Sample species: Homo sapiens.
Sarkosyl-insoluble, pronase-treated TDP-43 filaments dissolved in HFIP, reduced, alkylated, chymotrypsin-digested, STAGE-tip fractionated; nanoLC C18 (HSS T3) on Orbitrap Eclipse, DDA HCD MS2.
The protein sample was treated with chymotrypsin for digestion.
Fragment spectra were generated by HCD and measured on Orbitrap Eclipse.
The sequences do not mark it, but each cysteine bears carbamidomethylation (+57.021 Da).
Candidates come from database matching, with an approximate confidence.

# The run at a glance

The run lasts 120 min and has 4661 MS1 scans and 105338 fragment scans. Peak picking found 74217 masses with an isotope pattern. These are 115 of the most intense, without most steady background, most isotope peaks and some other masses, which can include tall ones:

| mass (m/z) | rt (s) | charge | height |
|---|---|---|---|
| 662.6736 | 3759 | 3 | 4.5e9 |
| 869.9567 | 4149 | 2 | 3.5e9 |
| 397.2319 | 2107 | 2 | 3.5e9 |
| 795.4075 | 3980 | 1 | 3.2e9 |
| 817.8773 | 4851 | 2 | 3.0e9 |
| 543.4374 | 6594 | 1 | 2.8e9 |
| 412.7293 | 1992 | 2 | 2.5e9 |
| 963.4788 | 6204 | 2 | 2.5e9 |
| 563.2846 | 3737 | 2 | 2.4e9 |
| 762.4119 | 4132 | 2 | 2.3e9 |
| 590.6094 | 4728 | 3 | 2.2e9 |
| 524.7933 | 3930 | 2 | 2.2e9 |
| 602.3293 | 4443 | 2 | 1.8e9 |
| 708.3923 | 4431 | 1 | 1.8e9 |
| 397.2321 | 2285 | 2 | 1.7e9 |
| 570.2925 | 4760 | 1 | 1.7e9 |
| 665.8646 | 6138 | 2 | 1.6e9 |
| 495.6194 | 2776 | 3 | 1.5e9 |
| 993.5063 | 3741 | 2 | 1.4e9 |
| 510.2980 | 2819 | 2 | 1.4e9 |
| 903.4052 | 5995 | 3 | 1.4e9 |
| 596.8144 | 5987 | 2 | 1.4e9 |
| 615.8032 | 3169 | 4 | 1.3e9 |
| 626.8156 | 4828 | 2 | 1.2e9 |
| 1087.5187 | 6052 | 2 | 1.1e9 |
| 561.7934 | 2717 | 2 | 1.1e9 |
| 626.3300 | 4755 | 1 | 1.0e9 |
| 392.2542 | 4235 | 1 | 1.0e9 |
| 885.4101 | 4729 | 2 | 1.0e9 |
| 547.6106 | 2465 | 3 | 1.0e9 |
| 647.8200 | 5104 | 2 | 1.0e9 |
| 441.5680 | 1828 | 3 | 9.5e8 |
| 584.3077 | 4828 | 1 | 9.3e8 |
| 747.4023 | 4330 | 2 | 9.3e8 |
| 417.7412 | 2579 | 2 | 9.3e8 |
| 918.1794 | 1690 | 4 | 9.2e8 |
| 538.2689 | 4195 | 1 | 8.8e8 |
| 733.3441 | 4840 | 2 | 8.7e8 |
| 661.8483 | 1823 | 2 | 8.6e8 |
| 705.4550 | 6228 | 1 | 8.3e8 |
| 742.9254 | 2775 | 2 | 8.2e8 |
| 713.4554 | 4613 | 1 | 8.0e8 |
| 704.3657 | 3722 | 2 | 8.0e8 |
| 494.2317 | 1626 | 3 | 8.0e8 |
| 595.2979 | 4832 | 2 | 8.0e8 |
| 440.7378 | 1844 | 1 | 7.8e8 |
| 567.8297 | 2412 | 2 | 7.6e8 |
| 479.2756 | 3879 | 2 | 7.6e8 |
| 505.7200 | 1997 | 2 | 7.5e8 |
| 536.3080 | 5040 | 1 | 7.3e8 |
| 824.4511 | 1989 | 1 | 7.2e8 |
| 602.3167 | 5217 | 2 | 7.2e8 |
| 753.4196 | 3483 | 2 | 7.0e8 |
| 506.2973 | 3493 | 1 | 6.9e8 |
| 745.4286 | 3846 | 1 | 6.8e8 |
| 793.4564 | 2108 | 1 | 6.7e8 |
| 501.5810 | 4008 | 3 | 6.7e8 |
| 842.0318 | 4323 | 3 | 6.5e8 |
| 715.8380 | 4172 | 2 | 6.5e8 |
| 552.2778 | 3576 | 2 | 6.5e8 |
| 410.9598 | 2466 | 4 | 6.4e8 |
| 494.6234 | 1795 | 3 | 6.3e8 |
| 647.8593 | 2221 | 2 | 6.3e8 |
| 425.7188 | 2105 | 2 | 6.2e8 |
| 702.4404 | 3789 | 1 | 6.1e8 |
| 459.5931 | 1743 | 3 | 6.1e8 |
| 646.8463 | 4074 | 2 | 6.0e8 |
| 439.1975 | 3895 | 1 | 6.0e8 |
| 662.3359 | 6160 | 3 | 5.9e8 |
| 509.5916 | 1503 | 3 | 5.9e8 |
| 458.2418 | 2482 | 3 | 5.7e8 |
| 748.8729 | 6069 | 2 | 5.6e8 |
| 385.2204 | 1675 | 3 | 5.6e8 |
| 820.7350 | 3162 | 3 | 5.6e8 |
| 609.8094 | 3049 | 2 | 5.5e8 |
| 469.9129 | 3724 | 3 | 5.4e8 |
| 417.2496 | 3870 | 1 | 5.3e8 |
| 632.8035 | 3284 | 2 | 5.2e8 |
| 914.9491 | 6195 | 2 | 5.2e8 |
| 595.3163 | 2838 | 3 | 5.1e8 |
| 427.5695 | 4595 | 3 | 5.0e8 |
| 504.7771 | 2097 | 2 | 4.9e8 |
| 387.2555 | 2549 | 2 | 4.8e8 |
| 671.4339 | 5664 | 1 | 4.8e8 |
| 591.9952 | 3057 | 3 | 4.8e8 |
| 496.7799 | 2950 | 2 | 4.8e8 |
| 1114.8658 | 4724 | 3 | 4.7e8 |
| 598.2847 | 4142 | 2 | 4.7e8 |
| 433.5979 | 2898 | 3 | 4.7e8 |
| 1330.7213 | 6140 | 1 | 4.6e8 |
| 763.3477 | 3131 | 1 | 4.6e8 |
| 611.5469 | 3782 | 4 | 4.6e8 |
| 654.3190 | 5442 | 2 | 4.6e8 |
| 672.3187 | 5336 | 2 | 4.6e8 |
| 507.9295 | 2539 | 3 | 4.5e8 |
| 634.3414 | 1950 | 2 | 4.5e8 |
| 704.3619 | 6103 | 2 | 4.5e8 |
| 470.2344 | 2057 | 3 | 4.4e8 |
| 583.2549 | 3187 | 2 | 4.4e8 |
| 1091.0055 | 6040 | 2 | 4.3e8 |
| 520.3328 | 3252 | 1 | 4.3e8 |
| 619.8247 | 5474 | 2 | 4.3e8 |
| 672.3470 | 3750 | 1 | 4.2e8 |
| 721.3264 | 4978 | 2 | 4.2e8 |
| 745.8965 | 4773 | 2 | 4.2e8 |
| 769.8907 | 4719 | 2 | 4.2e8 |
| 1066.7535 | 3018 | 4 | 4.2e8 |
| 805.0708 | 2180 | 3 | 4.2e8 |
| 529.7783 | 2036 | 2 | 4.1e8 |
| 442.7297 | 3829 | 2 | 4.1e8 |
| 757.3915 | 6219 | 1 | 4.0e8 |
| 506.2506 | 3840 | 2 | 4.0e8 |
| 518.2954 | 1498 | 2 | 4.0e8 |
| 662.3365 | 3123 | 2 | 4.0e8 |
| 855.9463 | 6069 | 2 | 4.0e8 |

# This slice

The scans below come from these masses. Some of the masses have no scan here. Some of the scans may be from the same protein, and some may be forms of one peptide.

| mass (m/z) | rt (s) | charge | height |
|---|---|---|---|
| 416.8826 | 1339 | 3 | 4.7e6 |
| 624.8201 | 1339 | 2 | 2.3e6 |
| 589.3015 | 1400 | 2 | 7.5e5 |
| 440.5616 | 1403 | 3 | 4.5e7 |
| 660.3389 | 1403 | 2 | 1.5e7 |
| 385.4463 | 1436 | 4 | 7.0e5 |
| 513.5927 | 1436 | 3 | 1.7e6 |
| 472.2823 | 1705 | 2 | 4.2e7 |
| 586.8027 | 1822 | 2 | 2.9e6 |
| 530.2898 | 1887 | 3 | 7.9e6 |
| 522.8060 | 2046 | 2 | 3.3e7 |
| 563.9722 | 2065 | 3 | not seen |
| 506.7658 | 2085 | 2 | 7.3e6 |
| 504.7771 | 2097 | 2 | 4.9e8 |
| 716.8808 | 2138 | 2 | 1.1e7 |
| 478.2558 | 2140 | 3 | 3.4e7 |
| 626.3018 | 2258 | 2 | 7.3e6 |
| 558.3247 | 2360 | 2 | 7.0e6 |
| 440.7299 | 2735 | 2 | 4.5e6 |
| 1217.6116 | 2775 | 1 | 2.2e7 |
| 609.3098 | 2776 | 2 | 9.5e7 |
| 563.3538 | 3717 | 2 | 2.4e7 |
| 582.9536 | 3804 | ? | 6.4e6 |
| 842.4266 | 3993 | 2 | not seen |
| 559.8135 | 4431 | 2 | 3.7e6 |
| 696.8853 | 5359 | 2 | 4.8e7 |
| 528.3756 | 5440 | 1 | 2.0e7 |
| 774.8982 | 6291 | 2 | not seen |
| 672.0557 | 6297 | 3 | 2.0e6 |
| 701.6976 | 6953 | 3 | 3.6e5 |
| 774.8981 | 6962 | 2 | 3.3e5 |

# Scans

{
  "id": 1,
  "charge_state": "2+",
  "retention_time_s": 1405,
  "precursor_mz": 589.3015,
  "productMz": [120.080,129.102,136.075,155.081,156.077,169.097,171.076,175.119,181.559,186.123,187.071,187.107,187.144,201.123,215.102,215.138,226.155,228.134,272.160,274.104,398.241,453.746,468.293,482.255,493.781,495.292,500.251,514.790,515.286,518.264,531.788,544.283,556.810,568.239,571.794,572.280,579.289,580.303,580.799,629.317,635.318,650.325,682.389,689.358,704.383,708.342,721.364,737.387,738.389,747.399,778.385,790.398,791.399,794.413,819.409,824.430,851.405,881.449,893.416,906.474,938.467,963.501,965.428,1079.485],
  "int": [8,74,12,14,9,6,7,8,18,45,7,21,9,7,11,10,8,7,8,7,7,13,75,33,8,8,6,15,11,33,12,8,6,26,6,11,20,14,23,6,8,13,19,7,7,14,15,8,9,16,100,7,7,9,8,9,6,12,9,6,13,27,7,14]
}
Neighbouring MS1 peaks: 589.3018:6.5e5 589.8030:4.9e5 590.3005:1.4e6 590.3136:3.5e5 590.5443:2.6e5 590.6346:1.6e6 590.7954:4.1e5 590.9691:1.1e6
Peptide matches:
#1 DVGKGAAQREF (99%)
Peak assignments:
mz,ion
120.08,Imm-F
187.11,a2
215.10,b2
453.75,y8(2+)
482.26,y9(2+)
531.79,y10(2+)
579.29,y4
580.30,precursor-18(2+)
650.33,y5
721.36,y6
778.39,y7
906.47,y8
963.50,y9

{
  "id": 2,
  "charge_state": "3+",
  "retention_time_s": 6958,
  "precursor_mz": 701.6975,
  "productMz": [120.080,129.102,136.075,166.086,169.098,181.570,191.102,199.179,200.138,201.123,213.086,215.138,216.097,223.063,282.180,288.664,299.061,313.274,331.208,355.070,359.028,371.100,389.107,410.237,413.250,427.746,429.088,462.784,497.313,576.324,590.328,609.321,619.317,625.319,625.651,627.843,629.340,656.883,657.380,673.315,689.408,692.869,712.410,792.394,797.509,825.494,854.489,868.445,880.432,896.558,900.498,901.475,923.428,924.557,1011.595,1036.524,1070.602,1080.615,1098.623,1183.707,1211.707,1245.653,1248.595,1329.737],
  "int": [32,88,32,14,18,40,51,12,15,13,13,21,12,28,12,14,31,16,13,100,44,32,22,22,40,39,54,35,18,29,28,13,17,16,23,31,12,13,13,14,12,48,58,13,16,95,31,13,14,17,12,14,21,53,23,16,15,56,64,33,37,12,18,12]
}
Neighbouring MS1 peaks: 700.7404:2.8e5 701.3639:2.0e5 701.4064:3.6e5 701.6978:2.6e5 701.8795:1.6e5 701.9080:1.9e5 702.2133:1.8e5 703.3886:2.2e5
Peptide matches:
#1 GVYDTAKGMLPDPKNVHIF at M+1 (90%)
Peak assignments:
mz,ion
120.08,Imm-F
129.10,a2
136.08,Imm-Y
166.09,y1
427.75,y7(2+)
576.32,internal PKNVH
590.33,y10(2+)
629.34,y5
673.32,b13(2+)
689.41,internal PKNVHI
792.39,b8
854.49,y7
923.43,b9
1036.52,b10
1248.60,b12

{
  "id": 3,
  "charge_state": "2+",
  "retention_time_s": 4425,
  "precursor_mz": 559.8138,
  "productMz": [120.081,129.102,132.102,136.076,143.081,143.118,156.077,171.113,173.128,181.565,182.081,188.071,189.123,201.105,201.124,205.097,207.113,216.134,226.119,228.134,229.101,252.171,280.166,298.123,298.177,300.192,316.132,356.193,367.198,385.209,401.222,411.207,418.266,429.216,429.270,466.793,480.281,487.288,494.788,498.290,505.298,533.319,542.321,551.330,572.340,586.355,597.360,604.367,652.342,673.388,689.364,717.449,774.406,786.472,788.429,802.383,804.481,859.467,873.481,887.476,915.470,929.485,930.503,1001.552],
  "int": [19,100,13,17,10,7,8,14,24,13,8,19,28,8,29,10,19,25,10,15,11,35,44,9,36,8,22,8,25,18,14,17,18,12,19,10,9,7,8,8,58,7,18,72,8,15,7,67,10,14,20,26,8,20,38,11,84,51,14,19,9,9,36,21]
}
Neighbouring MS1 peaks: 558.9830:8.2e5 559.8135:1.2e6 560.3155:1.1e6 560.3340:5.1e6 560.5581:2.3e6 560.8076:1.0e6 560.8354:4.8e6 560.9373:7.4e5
Peptide matches:
#1 KDFLAGGVAAAV (99%)
Peak assignments:
mz,ion
120.08,Imm-F
171.11,y2-18
189.12,y2
216.13,a2
226.12,b2-18
487.29,y6
689.36,b7
788.43,b8
859.47,b9
930.50,b10

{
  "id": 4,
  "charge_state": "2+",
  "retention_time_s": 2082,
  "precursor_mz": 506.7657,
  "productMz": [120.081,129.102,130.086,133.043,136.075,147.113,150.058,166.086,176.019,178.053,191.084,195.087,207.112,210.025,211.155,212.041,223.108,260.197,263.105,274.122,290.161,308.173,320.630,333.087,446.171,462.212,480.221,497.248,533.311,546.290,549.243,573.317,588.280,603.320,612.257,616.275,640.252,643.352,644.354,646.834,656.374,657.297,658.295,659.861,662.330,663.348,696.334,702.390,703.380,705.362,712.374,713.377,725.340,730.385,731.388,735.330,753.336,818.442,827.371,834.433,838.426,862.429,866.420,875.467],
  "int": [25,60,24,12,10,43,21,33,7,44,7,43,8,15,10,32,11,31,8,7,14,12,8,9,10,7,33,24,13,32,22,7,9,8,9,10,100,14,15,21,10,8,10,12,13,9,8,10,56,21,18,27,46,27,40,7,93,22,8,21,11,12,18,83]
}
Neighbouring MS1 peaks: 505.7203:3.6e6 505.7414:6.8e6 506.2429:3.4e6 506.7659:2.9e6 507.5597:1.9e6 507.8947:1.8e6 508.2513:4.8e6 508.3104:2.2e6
Peptide matches:
#1 HGLGDCIIK (99%)
Peak assignments:
mz,ion
129.10,y1-18
130.09,y1-17
133.04,Imm-C(cam)
147.11,y1
195.09,b2
260.20,y2
274.12,internal CI
290.16,b3-18
308.17,b3
320.63,b6(2+)
333.09,internal GDC
446.17,internal LGDC
462.21,b5-18
480.22,b5
533.31,y4
612.26,a6
640.25,b6
705.36,y6
725.34,a7
735.33,b7-18
753.34,b7
818.44,y7
838.43,a8
866.42,b8
875.47,y8

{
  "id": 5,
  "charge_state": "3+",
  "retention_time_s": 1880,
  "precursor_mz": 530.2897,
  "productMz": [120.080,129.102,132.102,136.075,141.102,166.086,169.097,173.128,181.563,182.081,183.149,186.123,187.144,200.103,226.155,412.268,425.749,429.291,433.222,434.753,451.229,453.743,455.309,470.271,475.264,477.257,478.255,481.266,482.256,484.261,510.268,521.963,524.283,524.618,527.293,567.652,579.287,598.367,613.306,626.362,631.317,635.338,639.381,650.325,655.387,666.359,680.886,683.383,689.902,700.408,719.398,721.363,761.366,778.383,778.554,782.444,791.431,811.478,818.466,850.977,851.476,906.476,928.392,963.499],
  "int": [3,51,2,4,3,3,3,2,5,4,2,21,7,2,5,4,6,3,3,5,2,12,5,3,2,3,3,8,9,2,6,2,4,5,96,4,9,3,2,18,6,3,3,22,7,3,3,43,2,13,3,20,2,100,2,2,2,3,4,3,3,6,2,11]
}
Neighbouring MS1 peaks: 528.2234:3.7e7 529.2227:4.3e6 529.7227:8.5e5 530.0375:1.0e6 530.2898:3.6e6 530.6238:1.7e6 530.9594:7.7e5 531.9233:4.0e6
Against scan 1, this peptide measures about 411.26 Da heavier. The peaks in common include scan 1's y4, y5, y6, y7, y8, y8(2+), y9 and y9(2+). Shifted by that mass: that scan's b2 to 626.36 (b6 here).
Peptide matches:
#1 RLAADVGKGAAQREF (99%)
Peak assignments:
mz,ion
120.08,Imm-F
166.09,y1
186.12,internal GK
200.10,internal AQ
412.27,b4
425.75,b9-18(2+)
433.22,y3-18
434.75,b9(2+)
451.23,y3
453.74,y8(2+)
470.27,b10(2+)
478.26,y14(3+)
482.26,y9(2+)
510.27,b5-17
524.28,precursor-18(3+)
524.62,precursor-17(3+)
527.29,b5
579.29,y4
598.37,a6
626.36,b6
650.33,y5
655.39,a7
666.36,b7-17
683.38,b7
721.36,y6
778.38,y7
811.48,b8
851.48,b9-17
906.48,y8
963.50,y9

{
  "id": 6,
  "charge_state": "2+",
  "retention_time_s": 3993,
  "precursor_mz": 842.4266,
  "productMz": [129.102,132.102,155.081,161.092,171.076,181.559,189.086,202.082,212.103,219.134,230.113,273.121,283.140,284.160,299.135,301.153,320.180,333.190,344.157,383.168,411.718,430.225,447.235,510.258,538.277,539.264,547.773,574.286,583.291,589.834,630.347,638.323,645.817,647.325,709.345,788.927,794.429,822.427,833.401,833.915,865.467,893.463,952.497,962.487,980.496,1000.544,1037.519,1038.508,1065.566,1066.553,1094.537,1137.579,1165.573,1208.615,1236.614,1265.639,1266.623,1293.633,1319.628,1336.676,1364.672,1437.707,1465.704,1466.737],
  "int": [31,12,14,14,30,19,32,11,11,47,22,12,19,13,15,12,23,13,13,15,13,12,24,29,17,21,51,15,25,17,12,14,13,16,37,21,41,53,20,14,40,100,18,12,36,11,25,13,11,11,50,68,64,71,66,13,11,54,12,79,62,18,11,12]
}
Peptide matches:
#1 RYFAGNLASGGAAGATSL (98%)
Peak assignments:
mz,ion
132.10,y1
161.09,internal TS-28
171.08,internal TS-18
189.09,internal TS
202.08,internal SGG
212.10,internal GAT-18
219.13,y2
230.11,internal GAT
273.12,internal ASGG
301.15,internal AGAT
320.18,y3
430.23,y5-18
510.26,b10-18(2+)
538.28,b4
539.26,b11-17(2+)
547.77,b11(2+)
574.29,b12-18(2+)
583.29,b12(2+)
709.35,b6
794.43,a7
822.43,b7
833.92,precursor-17(2+)
865.47,a8
893.46,b8
952.50,a9
962.49,b9-18
980.50,b9
1037.52,b10
1094.54,b11
1137.58,a12
1165.57,b12
1208.62,a13
1236.61,b13
1265.64,a14
1293.63,b14
1336.68,a15
1364.67,b15

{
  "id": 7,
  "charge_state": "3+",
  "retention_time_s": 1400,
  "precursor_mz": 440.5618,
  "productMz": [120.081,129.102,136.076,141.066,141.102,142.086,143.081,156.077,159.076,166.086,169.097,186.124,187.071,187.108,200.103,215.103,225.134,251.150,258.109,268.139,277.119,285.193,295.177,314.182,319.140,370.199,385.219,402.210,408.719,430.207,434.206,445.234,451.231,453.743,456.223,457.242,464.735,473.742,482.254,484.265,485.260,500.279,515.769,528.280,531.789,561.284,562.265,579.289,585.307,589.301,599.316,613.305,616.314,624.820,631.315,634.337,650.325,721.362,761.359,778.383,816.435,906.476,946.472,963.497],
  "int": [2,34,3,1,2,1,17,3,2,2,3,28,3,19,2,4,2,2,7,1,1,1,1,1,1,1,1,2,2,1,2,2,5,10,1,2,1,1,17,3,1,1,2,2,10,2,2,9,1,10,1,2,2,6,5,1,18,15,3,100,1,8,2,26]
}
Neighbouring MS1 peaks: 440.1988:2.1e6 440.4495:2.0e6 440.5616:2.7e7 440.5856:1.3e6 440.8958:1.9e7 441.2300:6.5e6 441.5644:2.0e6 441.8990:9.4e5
Compared with scan 1, the neutral mass is about 142.08 Da heavier. Recurring here: that scan's y5, y6, y7, y8, y8(2+), y9, y9(2+) and y10(2+).
Peptide matches:
#1 AADVGKGAAQREF (99%)
Peak assignments:
mz,ion
120.08,Imm-F
143.08,b2
159.08,internal AD-28
166.09,y1
186.12,internal GK
187.07,internal AD
187.11,internal DV-28
200.10,internal AQ
215.10,internal DV
258.11,b3
277.12,y2-18
285.19,internal VGK
314.18,internal GKGA
434.21,y3-17
445.23,y8-17(2+)
451.23,y3
453.74,y8(2+)
473.74,y9-17(2+)
482.25,y9(2+)
531.79,y10(2+)
562.27,y4-17
579.29,y4
589.30,y11(2+)
599.32,b7
624.82,y12(2+)
650.33,y5
721.36,y6
761.36,y7-17
778.38,y7
906.48,y8
946.47,y9-17
963.50,y9

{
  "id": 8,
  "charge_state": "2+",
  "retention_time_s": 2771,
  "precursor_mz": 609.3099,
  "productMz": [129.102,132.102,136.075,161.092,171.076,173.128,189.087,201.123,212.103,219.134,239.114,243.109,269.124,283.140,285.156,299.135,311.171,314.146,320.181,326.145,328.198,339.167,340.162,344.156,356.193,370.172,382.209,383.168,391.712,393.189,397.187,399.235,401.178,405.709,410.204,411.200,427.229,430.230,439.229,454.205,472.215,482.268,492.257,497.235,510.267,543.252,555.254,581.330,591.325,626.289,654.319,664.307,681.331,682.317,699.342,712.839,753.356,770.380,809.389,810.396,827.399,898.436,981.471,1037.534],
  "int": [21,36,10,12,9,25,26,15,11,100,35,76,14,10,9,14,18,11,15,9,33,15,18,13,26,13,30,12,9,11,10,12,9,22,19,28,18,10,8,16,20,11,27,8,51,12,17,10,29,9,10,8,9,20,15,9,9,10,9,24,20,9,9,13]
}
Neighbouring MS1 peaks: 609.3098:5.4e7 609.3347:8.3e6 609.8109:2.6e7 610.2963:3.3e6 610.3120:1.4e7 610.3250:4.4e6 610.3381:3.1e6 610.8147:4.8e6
Compared with scan 6, the neutral mass is about 466.23 Da lighter. The peaks in common include that scan's y1, y2 and y3. Shifted by that mass: scan 6's b6 to 243.11 (b3 here), b7 to 356.19 (b4 here), b8 to 427.23 (b5 here), b12 to 699.34 (b9 here), b13 to 770.38 (b10 here).
Peptide matches:
#1 AGNLASGGAAGATSL (99%)
Peak assignments:
mz,ion
132.10,y1
201.12,y2-18
219.13,y2
243.11,b3
285.16,internal GNL
320.18,y3
328.20,a4
339.17,b4-17
356.19,b4
399.24,a5
410.20,b5-17
427.23,b5
430.23,y5-18
497.24,b6-17
681.33,b9-18
682.32,b9-17
699.34,b9
753.36,b10-17
770.38,b10
809.39,b11-18
827.40,b11
898.44,b12
981.47,b13-18

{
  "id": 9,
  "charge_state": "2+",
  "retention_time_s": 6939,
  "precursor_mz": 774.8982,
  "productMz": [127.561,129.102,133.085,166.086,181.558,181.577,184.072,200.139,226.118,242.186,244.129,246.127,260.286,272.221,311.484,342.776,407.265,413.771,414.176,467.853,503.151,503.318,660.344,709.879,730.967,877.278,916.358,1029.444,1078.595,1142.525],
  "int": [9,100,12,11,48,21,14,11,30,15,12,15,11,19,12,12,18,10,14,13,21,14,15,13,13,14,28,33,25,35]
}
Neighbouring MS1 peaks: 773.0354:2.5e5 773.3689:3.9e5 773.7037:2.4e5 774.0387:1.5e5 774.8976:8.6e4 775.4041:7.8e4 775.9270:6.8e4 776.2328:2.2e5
Peptide matches:
#1 EFHGLGDCIIKIF (99%)
Peak assignments:
mz,ion
166.09,y1
407.27,y3
414.18,b3
503.32,y4-17
916.36,b8
1029.44,b9
1078.60,y9
1142.53,b10

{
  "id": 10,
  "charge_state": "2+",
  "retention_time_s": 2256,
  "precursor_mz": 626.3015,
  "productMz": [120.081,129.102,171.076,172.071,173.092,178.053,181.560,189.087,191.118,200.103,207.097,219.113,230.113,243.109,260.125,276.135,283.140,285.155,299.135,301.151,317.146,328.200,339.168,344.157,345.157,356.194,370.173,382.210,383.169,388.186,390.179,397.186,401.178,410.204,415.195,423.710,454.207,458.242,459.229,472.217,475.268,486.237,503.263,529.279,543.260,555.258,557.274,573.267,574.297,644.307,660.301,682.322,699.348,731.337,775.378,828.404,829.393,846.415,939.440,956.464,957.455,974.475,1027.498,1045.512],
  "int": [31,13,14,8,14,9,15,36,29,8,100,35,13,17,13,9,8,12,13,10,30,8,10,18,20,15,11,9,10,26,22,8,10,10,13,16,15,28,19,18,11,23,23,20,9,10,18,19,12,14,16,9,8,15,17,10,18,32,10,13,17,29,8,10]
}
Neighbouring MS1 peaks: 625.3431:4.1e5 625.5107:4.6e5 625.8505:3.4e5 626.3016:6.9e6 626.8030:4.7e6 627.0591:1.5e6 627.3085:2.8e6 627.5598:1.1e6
Peptide matches:
#1 FAGNLASGGAAGATS (99%)
Peak assignments:
mz,ion
120.08,Imm-F
172.07,internal GN
173.09,internal AT
189.09,y2-18
191.12,a2
200.10,internal GAA
207.10,y2
219.11,b2
230.11,internal GAT
243.11,internal AGN
260.13,y3-18
276.14,b3
285.16,internal GNL
301.15,internal AGAT
317.15,y4-18
356.19,internal AGNL
388.19,y5-18
390.18,b4
475.27,a5
486.24,b5-17
503.26,b5
557.27,b6-17
573.27,y8-18
574.30,b6
644.31,b7-17
660.30,y9-18
731.34,y10-18
775.38,b9
828.40,b10-18
829.39,b10-17
846.42,b10
956.46,b12-18
957.46,b12-17
974.48,b12
1027.50,b13-18
1045.51,b13

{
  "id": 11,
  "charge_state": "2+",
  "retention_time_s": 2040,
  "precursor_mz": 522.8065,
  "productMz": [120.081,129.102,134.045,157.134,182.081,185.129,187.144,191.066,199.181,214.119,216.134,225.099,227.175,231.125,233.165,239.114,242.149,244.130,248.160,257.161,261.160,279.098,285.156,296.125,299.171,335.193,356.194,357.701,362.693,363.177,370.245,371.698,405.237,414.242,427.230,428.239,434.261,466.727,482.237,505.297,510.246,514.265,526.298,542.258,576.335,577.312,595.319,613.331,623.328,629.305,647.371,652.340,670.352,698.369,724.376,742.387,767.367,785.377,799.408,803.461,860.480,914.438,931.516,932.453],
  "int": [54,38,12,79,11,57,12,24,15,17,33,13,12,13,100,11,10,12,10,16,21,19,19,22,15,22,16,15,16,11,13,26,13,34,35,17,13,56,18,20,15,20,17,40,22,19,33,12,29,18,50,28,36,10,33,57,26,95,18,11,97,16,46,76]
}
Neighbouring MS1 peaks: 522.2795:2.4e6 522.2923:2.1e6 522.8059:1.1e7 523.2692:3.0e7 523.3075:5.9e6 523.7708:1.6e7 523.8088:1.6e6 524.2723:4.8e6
Peptide matches:
#1 LAGGVAAAVSKT (99%)
Peak assignments:
mz,ion
157.13,a2
185.13,b2
214.12,internal GGV
242.15,b3
248.16,y2
285.16,internal AGGV
299.17,b4
335.19,y3
434.26,y4
505.30,y5
576.34,y6
647.37,y7
803.46,y9
860.48,y10
931.52,y11

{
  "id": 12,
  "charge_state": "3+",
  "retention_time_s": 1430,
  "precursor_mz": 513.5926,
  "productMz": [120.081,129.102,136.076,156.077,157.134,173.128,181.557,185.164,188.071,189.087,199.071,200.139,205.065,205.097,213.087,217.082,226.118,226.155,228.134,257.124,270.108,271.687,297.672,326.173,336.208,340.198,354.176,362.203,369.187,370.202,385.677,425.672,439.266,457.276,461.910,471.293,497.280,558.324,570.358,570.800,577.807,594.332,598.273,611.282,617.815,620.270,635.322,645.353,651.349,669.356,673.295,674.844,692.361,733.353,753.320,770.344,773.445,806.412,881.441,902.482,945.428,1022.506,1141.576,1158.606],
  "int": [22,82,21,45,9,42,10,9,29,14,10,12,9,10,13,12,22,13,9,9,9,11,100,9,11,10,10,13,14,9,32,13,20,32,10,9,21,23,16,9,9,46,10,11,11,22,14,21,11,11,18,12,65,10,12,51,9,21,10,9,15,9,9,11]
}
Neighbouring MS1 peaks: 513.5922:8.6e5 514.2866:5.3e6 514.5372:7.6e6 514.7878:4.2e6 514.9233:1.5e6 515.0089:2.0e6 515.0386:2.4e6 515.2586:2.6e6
Peptide matches:
#1 DTAKGM(ox)LPDPKNVH (99%)
Peak assignments:
mz,ion
156.08,y1
189.09,a2
199.07,b2-18
217.08,b2
270.11,b3-18
297.67,y5(2+)
326.17,internal LPD
340.20,internal PKN
369.19,y3
439.27,internal PKNV
497.28,y4
594.33,y5
617.82,y11-17(2+)
620.27,b6
651.35,internal PDPKNV
669.36,b7-64
692.36,b13(2+)
733.35,b7
806.41,y7
881.44,b9-64
902.48,y8-17
945.43,b9

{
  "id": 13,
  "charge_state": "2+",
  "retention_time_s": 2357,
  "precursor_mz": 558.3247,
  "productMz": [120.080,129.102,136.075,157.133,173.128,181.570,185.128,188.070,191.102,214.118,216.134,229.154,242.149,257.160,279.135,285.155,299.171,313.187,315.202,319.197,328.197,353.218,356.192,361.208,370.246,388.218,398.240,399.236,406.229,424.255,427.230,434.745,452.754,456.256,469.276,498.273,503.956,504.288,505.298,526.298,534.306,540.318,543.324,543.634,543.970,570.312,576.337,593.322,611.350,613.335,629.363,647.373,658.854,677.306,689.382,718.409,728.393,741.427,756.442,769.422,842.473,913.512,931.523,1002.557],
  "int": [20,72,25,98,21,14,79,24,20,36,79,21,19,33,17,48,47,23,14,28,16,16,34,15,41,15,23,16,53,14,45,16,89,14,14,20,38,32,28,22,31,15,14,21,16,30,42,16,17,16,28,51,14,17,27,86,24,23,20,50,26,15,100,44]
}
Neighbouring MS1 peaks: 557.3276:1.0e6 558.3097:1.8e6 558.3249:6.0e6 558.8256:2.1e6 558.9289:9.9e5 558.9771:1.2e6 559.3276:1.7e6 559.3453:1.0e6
Against scan 11, the neutral mass is about 71.04 Da heavier. The peaks in common include that scan's b2, b3 and b4. Shifted by that mass: that scan's y2 to 319.20 (y3 here), y3 to 406.23 (y4 here), y4 to 505.30 (y5 here), y5 to 576.34 (y6 here), y6 to 647.37 (y7 here).
Peptide matches:
#1 LAGGVAAAVSKTA (99%)
Peak assignments:
mz,ion
157.13,a2
185.13,b2
191.10,y2
214.12,internal GGV
216.13,internal SK
242.15,b3
285.16,internal AGGV
299.17,b4
313.19,internal VAAA
315.20,internal VSK
319.20,y3
370.25,a5
388.22,y4-18
398.24,b5
406.23,y4
469.28,b6
505.30,y5
540.32,b7
576.34,y6
611.35,b8
629.36,y7-18
647.37,y7
718.41,y8
913.51,y11-18
931.52,y11
1002.56,y12

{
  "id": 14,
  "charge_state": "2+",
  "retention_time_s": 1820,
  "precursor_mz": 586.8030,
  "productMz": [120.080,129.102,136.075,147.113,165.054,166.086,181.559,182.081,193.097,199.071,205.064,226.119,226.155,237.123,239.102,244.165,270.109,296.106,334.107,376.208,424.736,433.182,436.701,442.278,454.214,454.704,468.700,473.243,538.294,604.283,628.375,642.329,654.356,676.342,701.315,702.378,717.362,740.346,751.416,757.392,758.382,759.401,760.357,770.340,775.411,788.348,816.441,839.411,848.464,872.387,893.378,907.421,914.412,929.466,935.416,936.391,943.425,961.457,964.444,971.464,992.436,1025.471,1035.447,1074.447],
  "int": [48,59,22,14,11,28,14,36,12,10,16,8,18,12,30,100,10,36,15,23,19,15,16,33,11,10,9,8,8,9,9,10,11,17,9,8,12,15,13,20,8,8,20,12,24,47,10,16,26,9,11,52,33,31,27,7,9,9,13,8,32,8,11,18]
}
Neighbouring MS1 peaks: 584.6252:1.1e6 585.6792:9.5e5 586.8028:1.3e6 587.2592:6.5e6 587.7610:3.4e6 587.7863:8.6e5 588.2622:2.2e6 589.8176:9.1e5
Peptide matches:
#1 DTAKGMLPDPK (99%)
Peak assignments:
mz,ion
129.10,y1-18
147.11,y1
199.07,b2-18
226.16,y2-18
237.12,b5(2+)
244.17,y2
270.11,b3-18
473.24,b5
604.28,b6
717.36,b7
757.39,y7

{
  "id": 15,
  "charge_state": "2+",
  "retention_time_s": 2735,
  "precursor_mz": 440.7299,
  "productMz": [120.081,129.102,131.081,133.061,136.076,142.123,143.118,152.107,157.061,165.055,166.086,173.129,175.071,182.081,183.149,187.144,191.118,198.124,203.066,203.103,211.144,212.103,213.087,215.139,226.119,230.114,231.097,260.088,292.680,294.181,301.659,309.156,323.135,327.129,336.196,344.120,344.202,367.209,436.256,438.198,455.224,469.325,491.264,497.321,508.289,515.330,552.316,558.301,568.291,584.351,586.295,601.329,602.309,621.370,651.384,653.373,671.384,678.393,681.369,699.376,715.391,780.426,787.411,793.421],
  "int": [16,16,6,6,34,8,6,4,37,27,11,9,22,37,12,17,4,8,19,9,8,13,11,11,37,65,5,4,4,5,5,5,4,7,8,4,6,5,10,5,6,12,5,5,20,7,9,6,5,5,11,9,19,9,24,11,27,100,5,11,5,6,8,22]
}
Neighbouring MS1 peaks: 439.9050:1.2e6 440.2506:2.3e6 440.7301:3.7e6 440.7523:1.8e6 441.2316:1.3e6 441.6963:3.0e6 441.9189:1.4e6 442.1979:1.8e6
Peptide matches:
#1 SDGLRGLY (50%)
#2 SDGIRGLY (50%)
The sequence fits with Ile and with Leu.
Peak assignments under the best match:
mz,ion
136.08,Imm-Y
175.07,a2
182.08,y1
203.07,b2
260.09,b3
491.26,y4-17
508.29,y4
558.30,a6
586.30,b6
621.37,y5
671.38,a7
678.39,y6
681.37,b7-18
699.38,b7
793.42,y7

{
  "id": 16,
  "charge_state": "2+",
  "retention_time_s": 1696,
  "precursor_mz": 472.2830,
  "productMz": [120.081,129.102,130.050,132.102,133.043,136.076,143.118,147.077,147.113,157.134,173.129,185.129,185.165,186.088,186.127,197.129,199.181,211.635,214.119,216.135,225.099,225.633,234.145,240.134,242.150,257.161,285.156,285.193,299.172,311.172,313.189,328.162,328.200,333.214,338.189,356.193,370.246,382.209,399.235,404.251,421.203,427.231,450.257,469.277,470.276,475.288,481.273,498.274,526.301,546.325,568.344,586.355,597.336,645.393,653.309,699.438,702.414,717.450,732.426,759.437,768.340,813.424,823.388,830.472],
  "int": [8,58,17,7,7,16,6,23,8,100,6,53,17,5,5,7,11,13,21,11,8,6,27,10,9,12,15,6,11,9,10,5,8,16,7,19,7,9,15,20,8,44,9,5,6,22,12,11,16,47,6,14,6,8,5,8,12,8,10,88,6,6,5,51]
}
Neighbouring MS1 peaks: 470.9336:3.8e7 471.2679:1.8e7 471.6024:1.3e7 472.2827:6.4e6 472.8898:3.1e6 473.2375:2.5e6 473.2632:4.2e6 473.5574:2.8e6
Relative to scan 11, the neutral mass is about 101.05 Da lighter. The peaks in common include that scan's b2, b3 and b4. Moved by the same mass: that scan's y2 to 147.11 (y1 here), y3 to 234.15 (y2 here), y4 to 333.21 (y3 here), y5 to 404.25 (y4 here), y6 to 475.29 (y5 here).
Peptide matches:
#1 LAGGVAAAVSK (99%)
Peak assignments:
mz,ion
129.10,y1-18
147.11,y1
157.13,a2
185.13,b2
186.09,internal AGG
214.12,internal GGV
216.14,y2-18
234.15,y2
242.15,b3
285.16,internal AGGV
299.17,b4
313.19,internal VAAA
333.21,y3
404.25,y4
469.28,b6
475.29,y5
546.33,y6
645.39,y7
702.41,y8
759.44,y9
830.47,y10

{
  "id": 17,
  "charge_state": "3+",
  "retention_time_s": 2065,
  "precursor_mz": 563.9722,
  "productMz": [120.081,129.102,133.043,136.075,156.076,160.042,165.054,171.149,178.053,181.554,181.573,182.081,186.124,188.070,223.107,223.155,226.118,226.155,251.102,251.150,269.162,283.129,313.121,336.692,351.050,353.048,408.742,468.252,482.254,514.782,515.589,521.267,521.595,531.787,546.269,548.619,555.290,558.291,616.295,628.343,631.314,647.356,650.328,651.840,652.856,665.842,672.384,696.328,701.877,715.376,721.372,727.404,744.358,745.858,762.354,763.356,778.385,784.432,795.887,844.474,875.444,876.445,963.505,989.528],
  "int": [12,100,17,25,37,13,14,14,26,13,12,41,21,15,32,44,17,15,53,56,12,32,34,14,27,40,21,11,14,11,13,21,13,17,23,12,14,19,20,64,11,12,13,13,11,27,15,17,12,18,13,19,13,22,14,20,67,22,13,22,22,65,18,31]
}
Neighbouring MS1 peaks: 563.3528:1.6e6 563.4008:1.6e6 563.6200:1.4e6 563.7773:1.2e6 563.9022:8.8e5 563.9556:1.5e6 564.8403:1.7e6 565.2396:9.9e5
Relative to scan 5, the neutral mass is about 101.05 Da heavier. The peaks in common include scan 5's y5, y6, y7, y9 and y9(2+). Shifted by that mass: scan 5's b5 to 628.34 (b6 here), b6 to 727.40 (b7 here), b7 to 784.43 (b8 here).
Peptide matches:
#1 TRLAADVGKGAAQREF (99%)
Peak assignments:
mz,ion
120.08,Imm-F
186.12,b3(2+)
226.12,y3(2+)
482.25,y9(2+)
531.79,y10(2+)
558.29,precursor-17(3+)
628.34,b6
650.33,y5
721.37,y6
727.40,b7
778.39,y7
784.43,b8
963.51,y9

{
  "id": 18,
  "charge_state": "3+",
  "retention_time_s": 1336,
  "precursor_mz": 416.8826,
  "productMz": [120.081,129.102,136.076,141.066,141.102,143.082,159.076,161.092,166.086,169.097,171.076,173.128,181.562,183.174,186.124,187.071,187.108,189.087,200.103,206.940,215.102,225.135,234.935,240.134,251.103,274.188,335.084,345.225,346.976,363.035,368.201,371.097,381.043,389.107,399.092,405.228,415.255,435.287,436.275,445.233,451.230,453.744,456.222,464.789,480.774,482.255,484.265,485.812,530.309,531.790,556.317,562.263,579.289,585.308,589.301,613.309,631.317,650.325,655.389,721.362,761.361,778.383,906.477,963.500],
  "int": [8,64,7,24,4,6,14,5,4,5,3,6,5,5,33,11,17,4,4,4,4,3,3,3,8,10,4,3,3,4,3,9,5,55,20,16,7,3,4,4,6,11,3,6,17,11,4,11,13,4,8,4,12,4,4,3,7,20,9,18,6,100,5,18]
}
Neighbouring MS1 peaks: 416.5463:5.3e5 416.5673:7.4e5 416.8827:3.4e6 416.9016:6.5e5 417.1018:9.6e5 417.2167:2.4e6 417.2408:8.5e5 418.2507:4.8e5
Relative to scan 1, this peptide measures about 71.04 Da heavier. The peaks in common include scan 1's y5, y6, y7, y8, y8(2+), y9, y9(2+) and y10(2+).
Peptide matches:
#1 ADVGKGAAQREF (99%)
Peak assignments:
mz,ion
120.08,Imm-F
159.08,a2
166.09,y1
187.07,b2
200.10,internal GAA
445.23,y8-17(2+)
451.23,y3
453.74,y8(2+)
482.26,y9(2+)
531.79,y10(2+)
562.26,y4-17
579.29,y4
589.30,y11(2+)
650.33,y5
721.36,y6
761.36,y7-17
778.38,y7
906.48,y8
963.50,y9

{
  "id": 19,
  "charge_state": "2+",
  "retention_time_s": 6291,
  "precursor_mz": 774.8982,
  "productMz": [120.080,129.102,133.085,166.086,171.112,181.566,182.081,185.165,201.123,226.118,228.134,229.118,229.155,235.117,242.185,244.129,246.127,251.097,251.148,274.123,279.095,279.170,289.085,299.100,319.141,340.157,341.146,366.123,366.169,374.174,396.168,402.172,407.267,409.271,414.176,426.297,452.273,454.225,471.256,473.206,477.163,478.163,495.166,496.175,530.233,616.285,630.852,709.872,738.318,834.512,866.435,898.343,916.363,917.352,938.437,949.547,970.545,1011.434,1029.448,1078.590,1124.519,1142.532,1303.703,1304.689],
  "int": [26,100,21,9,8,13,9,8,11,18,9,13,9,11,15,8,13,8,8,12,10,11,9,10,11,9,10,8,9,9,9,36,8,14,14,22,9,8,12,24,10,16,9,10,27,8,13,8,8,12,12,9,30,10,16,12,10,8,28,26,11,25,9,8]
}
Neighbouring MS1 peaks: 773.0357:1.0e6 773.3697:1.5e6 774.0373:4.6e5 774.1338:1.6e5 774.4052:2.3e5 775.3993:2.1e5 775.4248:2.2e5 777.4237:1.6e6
The same precursor as scan 9, but 11 min earlier. Recurring here: that scan's b3, b8, b9, b10, y1, y3 and y9.
Peptide matches:
#1 EFHGLGDCIIKIF (99%)
Peak assignments:
mz,ion
120.08,Imm-F
166.09,y1
228.13,internal GLG
279.17,y2
396.17,b3-18
407.27,y3
414.18,b3
738.32,b7-18
898.34,b8-18
916.36,b8
1011.43,b9-18
1029.45,b9
1078.59,y9
1124.52,b10-18
1142.53,b10

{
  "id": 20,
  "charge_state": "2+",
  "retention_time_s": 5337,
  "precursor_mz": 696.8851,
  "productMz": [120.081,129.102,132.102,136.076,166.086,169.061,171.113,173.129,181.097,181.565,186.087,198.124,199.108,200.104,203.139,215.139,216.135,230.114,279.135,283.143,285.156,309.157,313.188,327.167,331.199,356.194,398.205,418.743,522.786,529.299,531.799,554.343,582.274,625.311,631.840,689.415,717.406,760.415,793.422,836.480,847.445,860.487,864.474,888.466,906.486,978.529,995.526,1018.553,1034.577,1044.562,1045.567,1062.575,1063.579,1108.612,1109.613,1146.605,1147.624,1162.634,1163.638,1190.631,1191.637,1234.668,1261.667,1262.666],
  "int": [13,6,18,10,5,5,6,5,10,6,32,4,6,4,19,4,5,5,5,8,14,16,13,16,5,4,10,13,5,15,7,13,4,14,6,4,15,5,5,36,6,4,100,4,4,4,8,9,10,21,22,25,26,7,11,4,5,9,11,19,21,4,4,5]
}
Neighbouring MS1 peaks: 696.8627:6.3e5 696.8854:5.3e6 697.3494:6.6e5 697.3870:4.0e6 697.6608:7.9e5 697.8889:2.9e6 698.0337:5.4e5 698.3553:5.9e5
Peptide matches:
#1 ANVIRYFPTQAL (99%)
Peak assignments:
mz,ion
120.08,Imm-F
132.10,y1
136.08,Imm-Y
169.06,b2-17
171.11,internal PT-28
181.10,internal PT-18
186.09,b2
199.11,internal PT
200.10,internal QA
203.14,y2
230.11,internal TQ
285.16,b3
309.16,internal PTQ-18
313.19,y3-18
327.17,internal PTQ
331.20,y3
398.21,internal PTQA
522.79,b9-18(2+)
529.30,y5
554.34,b5
689.42,a6
717.41,b6
836.48,a7
847.45,b7-17
864.47,b7
995.53,y8
1034.58,a9
1044.56,b9-18
1045.57,b9-18 M+1
1062.58,b9
1063.58,b9 M+1
1108.61,y9
1162.63,a10
1163.64,a10 M+1
1190.63,b10
1191.64,b10 M+1
1261.67,b11
1262.67,b11 M+1

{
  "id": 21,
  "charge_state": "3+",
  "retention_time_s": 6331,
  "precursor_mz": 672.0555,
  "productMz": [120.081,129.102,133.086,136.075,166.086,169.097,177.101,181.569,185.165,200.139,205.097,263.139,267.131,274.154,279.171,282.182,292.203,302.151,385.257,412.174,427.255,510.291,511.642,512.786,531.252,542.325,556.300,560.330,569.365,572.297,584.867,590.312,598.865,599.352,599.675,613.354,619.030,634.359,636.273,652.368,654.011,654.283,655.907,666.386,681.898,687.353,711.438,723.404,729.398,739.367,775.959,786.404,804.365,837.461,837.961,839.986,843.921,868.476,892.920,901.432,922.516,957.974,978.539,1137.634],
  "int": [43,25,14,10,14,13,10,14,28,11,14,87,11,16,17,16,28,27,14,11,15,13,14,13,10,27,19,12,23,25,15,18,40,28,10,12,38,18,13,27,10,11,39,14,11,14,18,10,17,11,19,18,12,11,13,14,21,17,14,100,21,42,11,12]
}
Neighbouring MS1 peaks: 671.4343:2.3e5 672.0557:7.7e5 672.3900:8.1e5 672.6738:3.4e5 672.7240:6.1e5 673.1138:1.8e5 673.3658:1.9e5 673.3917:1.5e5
Peptide matches:
#1 K(me3)GIIDCVVRIPKEQGFL (85%)
Peak assignments:
mz,ion
120.08,Imm-F
279.17,y2
542.33,b9(2+)
569.37,b5
598.87,b10(2+)
666.39,precursor-17(3+)
711.44,b12(2+)
723.40,y12(2+)
729.40,b6
775.96,b13(2+)
837.46,y14(2+)
837.96,y14(2+) M+1
839.99,b14(2+)
922.52,y16(2+)

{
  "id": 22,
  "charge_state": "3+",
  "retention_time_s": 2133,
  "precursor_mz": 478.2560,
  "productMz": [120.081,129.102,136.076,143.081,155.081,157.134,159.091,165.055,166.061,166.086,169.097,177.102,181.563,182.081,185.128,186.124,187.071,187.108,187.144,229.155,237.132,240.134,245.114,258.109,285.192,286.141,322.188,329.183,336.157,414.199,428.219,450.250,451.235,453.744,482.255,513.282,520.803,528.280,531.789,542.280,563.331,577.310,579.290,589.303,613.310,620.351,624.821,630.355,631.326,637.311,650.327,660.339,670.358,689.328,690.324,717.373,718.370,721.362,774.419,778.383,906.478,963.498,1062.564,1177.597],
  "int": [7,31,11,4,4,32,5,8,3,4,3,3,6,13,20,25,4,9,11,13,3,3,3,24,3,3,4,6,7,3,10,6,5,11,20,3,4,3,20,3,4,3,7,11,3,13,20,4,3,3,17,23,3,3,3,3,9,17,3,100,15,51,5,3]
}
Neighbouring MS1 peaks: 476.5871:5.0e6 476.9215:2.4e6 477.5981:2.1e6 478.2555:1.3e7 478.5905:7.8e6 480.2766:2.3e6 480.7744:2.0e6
Against scan 7, the neutral mass is about 113.08 Da heavier. The peaks in common include that scan's y7, y8, y8(2+), y9, y9(2+), y10(2+), y11(2+) and y12(2+).
Peptide matches:
#1 LAADVGKGAAQREF (99%)
Peak assignments:
mz,ion
120.08,Imm-F
143.08,internal AA
157.13,a2
166.09,y1
185.13,b2
186.12,internal GK
187.07,internal AD
258.11,internal AAD
285.19,internal VGK
286.14,internal ADV
451.24,y3
453.74,y8(2+)
482.26,y9(2+)
531.79,y10(2+)
579.29,y4
589.30,y11(2+)
624.82,y12(2+)
650.33,y5
660.34,y13(2+)
721.36,y6
778.38,y7
906.48,y8
963.50,y9
1062.56,y10
1177.60,y11

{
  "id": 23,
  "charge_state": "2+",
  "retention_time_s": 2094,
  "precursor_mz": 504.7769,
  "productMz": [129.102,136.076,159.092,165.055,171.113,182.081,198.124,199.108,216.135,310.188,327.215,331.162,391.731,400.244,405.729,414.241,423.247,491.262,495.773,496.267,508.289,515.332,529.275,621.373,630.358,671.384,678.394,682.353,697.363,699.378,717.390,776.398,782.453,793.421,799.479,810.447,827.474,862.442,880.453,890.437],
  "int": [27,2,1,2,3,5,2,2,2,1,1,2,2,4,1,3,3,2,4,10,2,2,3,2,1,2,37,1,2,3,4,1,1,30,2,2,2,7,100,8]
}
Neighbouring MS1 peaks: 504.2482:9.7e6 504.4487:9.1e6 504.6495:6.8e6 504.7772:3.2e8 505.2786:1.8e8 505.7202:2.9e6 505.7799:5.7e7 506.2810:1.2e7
Peptide matches:
#1 KSDGLRGLY (50%)
#2 KSDGIRGLY (50%)
The sequence fits with Ile and with Leu.
Peak assignments under the best match:
mz,ion
136.08,Imm-Y
171.11,internal GL
182.08,y1
198.12,b2-18
199.11,b2-17
216.14,b2
327.22,internal GLR
331.16,b3
405.73,b8-17(2+)
414.24,b8(2+)
491.26,y4-17
495.77,precursor-18(2+)
496.27,precursor-17(2+)
508.29,y4
621.37,y5
678.39,y6
697.36,b7-17
776.40,y7-17
793.42,y7
799.48,a8
810.45,b8-17
827.47,b8
862.44,y8-18
880.45,y8

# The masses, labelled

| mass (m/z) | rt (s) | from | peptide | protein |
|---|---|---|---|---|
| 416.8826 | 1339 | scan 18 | ADVGKGAAQREF | SLC25A4 |
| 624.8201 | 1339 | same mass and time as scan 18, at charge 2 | ADVGKGAAQREF | SLC25A4 |
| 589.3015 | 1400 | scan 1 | DVGKGAAQREF | SLC25A4 |
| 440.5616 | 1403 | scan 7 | AADVGKGAAQREF | SLC25A4 |
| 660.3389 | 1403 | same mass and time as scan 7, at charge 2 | AADVGKGAAQREF | SLC25A4 |
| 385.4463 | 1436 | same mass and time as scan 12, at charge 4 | DTAKGM(ox)LPDPKNVH | SLC25A4 |
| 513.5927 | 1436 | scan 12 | DTAKGM(ox)LPDPKNVH | SLC25A4 |
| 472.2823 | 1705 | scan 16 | LAGGVAAAVSK | SLC25A4 (or a close relative) |
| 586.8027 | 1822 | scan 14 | DTAKGMLPDPK | SLC25A4 (or a close relative) |
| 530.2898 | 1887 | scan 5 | RLAADVGKGAAQREF | SLC25A4 |
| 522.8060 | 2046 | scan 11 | LAGGVAAAVSKT | SLC25A4 (or a close relative) |
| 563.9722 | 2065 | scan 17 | TRLAADVGKGAAQREF | SLC25A4 |
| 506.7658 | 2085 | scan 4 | HGLGDCIIK | SLC25A4 |
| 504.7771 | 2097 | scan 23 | KSDGLRGLY (I or L uncertain) | SLC25A4 (or a close relative) |
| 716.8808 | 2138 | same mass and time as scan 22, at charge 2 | LAADVGKGAAQREF | SLC25A4 |
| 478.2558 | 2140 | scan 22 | LAADVGKGAAQREF | SLC25A4 |
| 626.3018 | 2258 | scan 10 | FAGNLASGGAAGATS | SLC25A4 (or a close relative) |
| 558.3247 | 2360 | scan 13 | LAGGVAAAVSKTA | SLC25A4 (or a close relative) |
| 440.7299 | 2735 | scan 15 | SDGLRGLY (I or L uncertain) | SLC25A4 (or a close relative) |
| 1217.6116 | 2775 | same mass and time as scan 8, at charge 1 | AGNLASGGAAGATSL | SLC25A4 (or a close relative) |
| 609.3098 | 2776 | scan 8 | AGNLASGGAAGATSL | SLC25A4 (or a close relative) |
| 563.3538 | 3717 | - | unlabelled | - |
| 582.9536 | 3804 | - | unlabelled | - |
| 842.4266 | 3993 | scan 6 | RYFAGNLASGGAAGATSL | SLC25A4 (or a close relative) |
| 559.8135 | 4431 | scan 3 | KDFLAGGVAAAV | SLC25A4 |
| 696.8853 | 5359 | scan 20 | ANVIRYFPTQAL | SLC25A4 (or a close relative) |
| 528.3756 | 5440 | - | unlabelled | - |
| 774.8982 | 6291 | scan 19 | EFHGLGDCIIKIF | SLC25A4 |
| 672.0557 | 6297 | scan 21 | K(me3)GIIDCVVRIPKEQGFL | SLC25A4 |
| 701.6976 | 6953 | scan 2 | GVYDTAKGMLPDPKNVHIF at M+1 | SLC25A4 |
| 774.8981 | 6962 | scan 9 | EFHGLGDCIIKIF | SLC25A4 |

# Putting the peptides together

- Scans 1, 2, 3, 4, 5, 6, 7, 8, 9, 10, 11, 12, 13, 14, 15, 16, 17, 18, 19, 20, 21, 22 and 23: 22 peptides of ADP/ATP translocase 1 (SLC25A4, P12235). These scans cover residues 10-25, 52-68, 76-87, 111-128, 139-174 and 193-211 of its 298 residues. 10 of the peptides could also come from a close relative.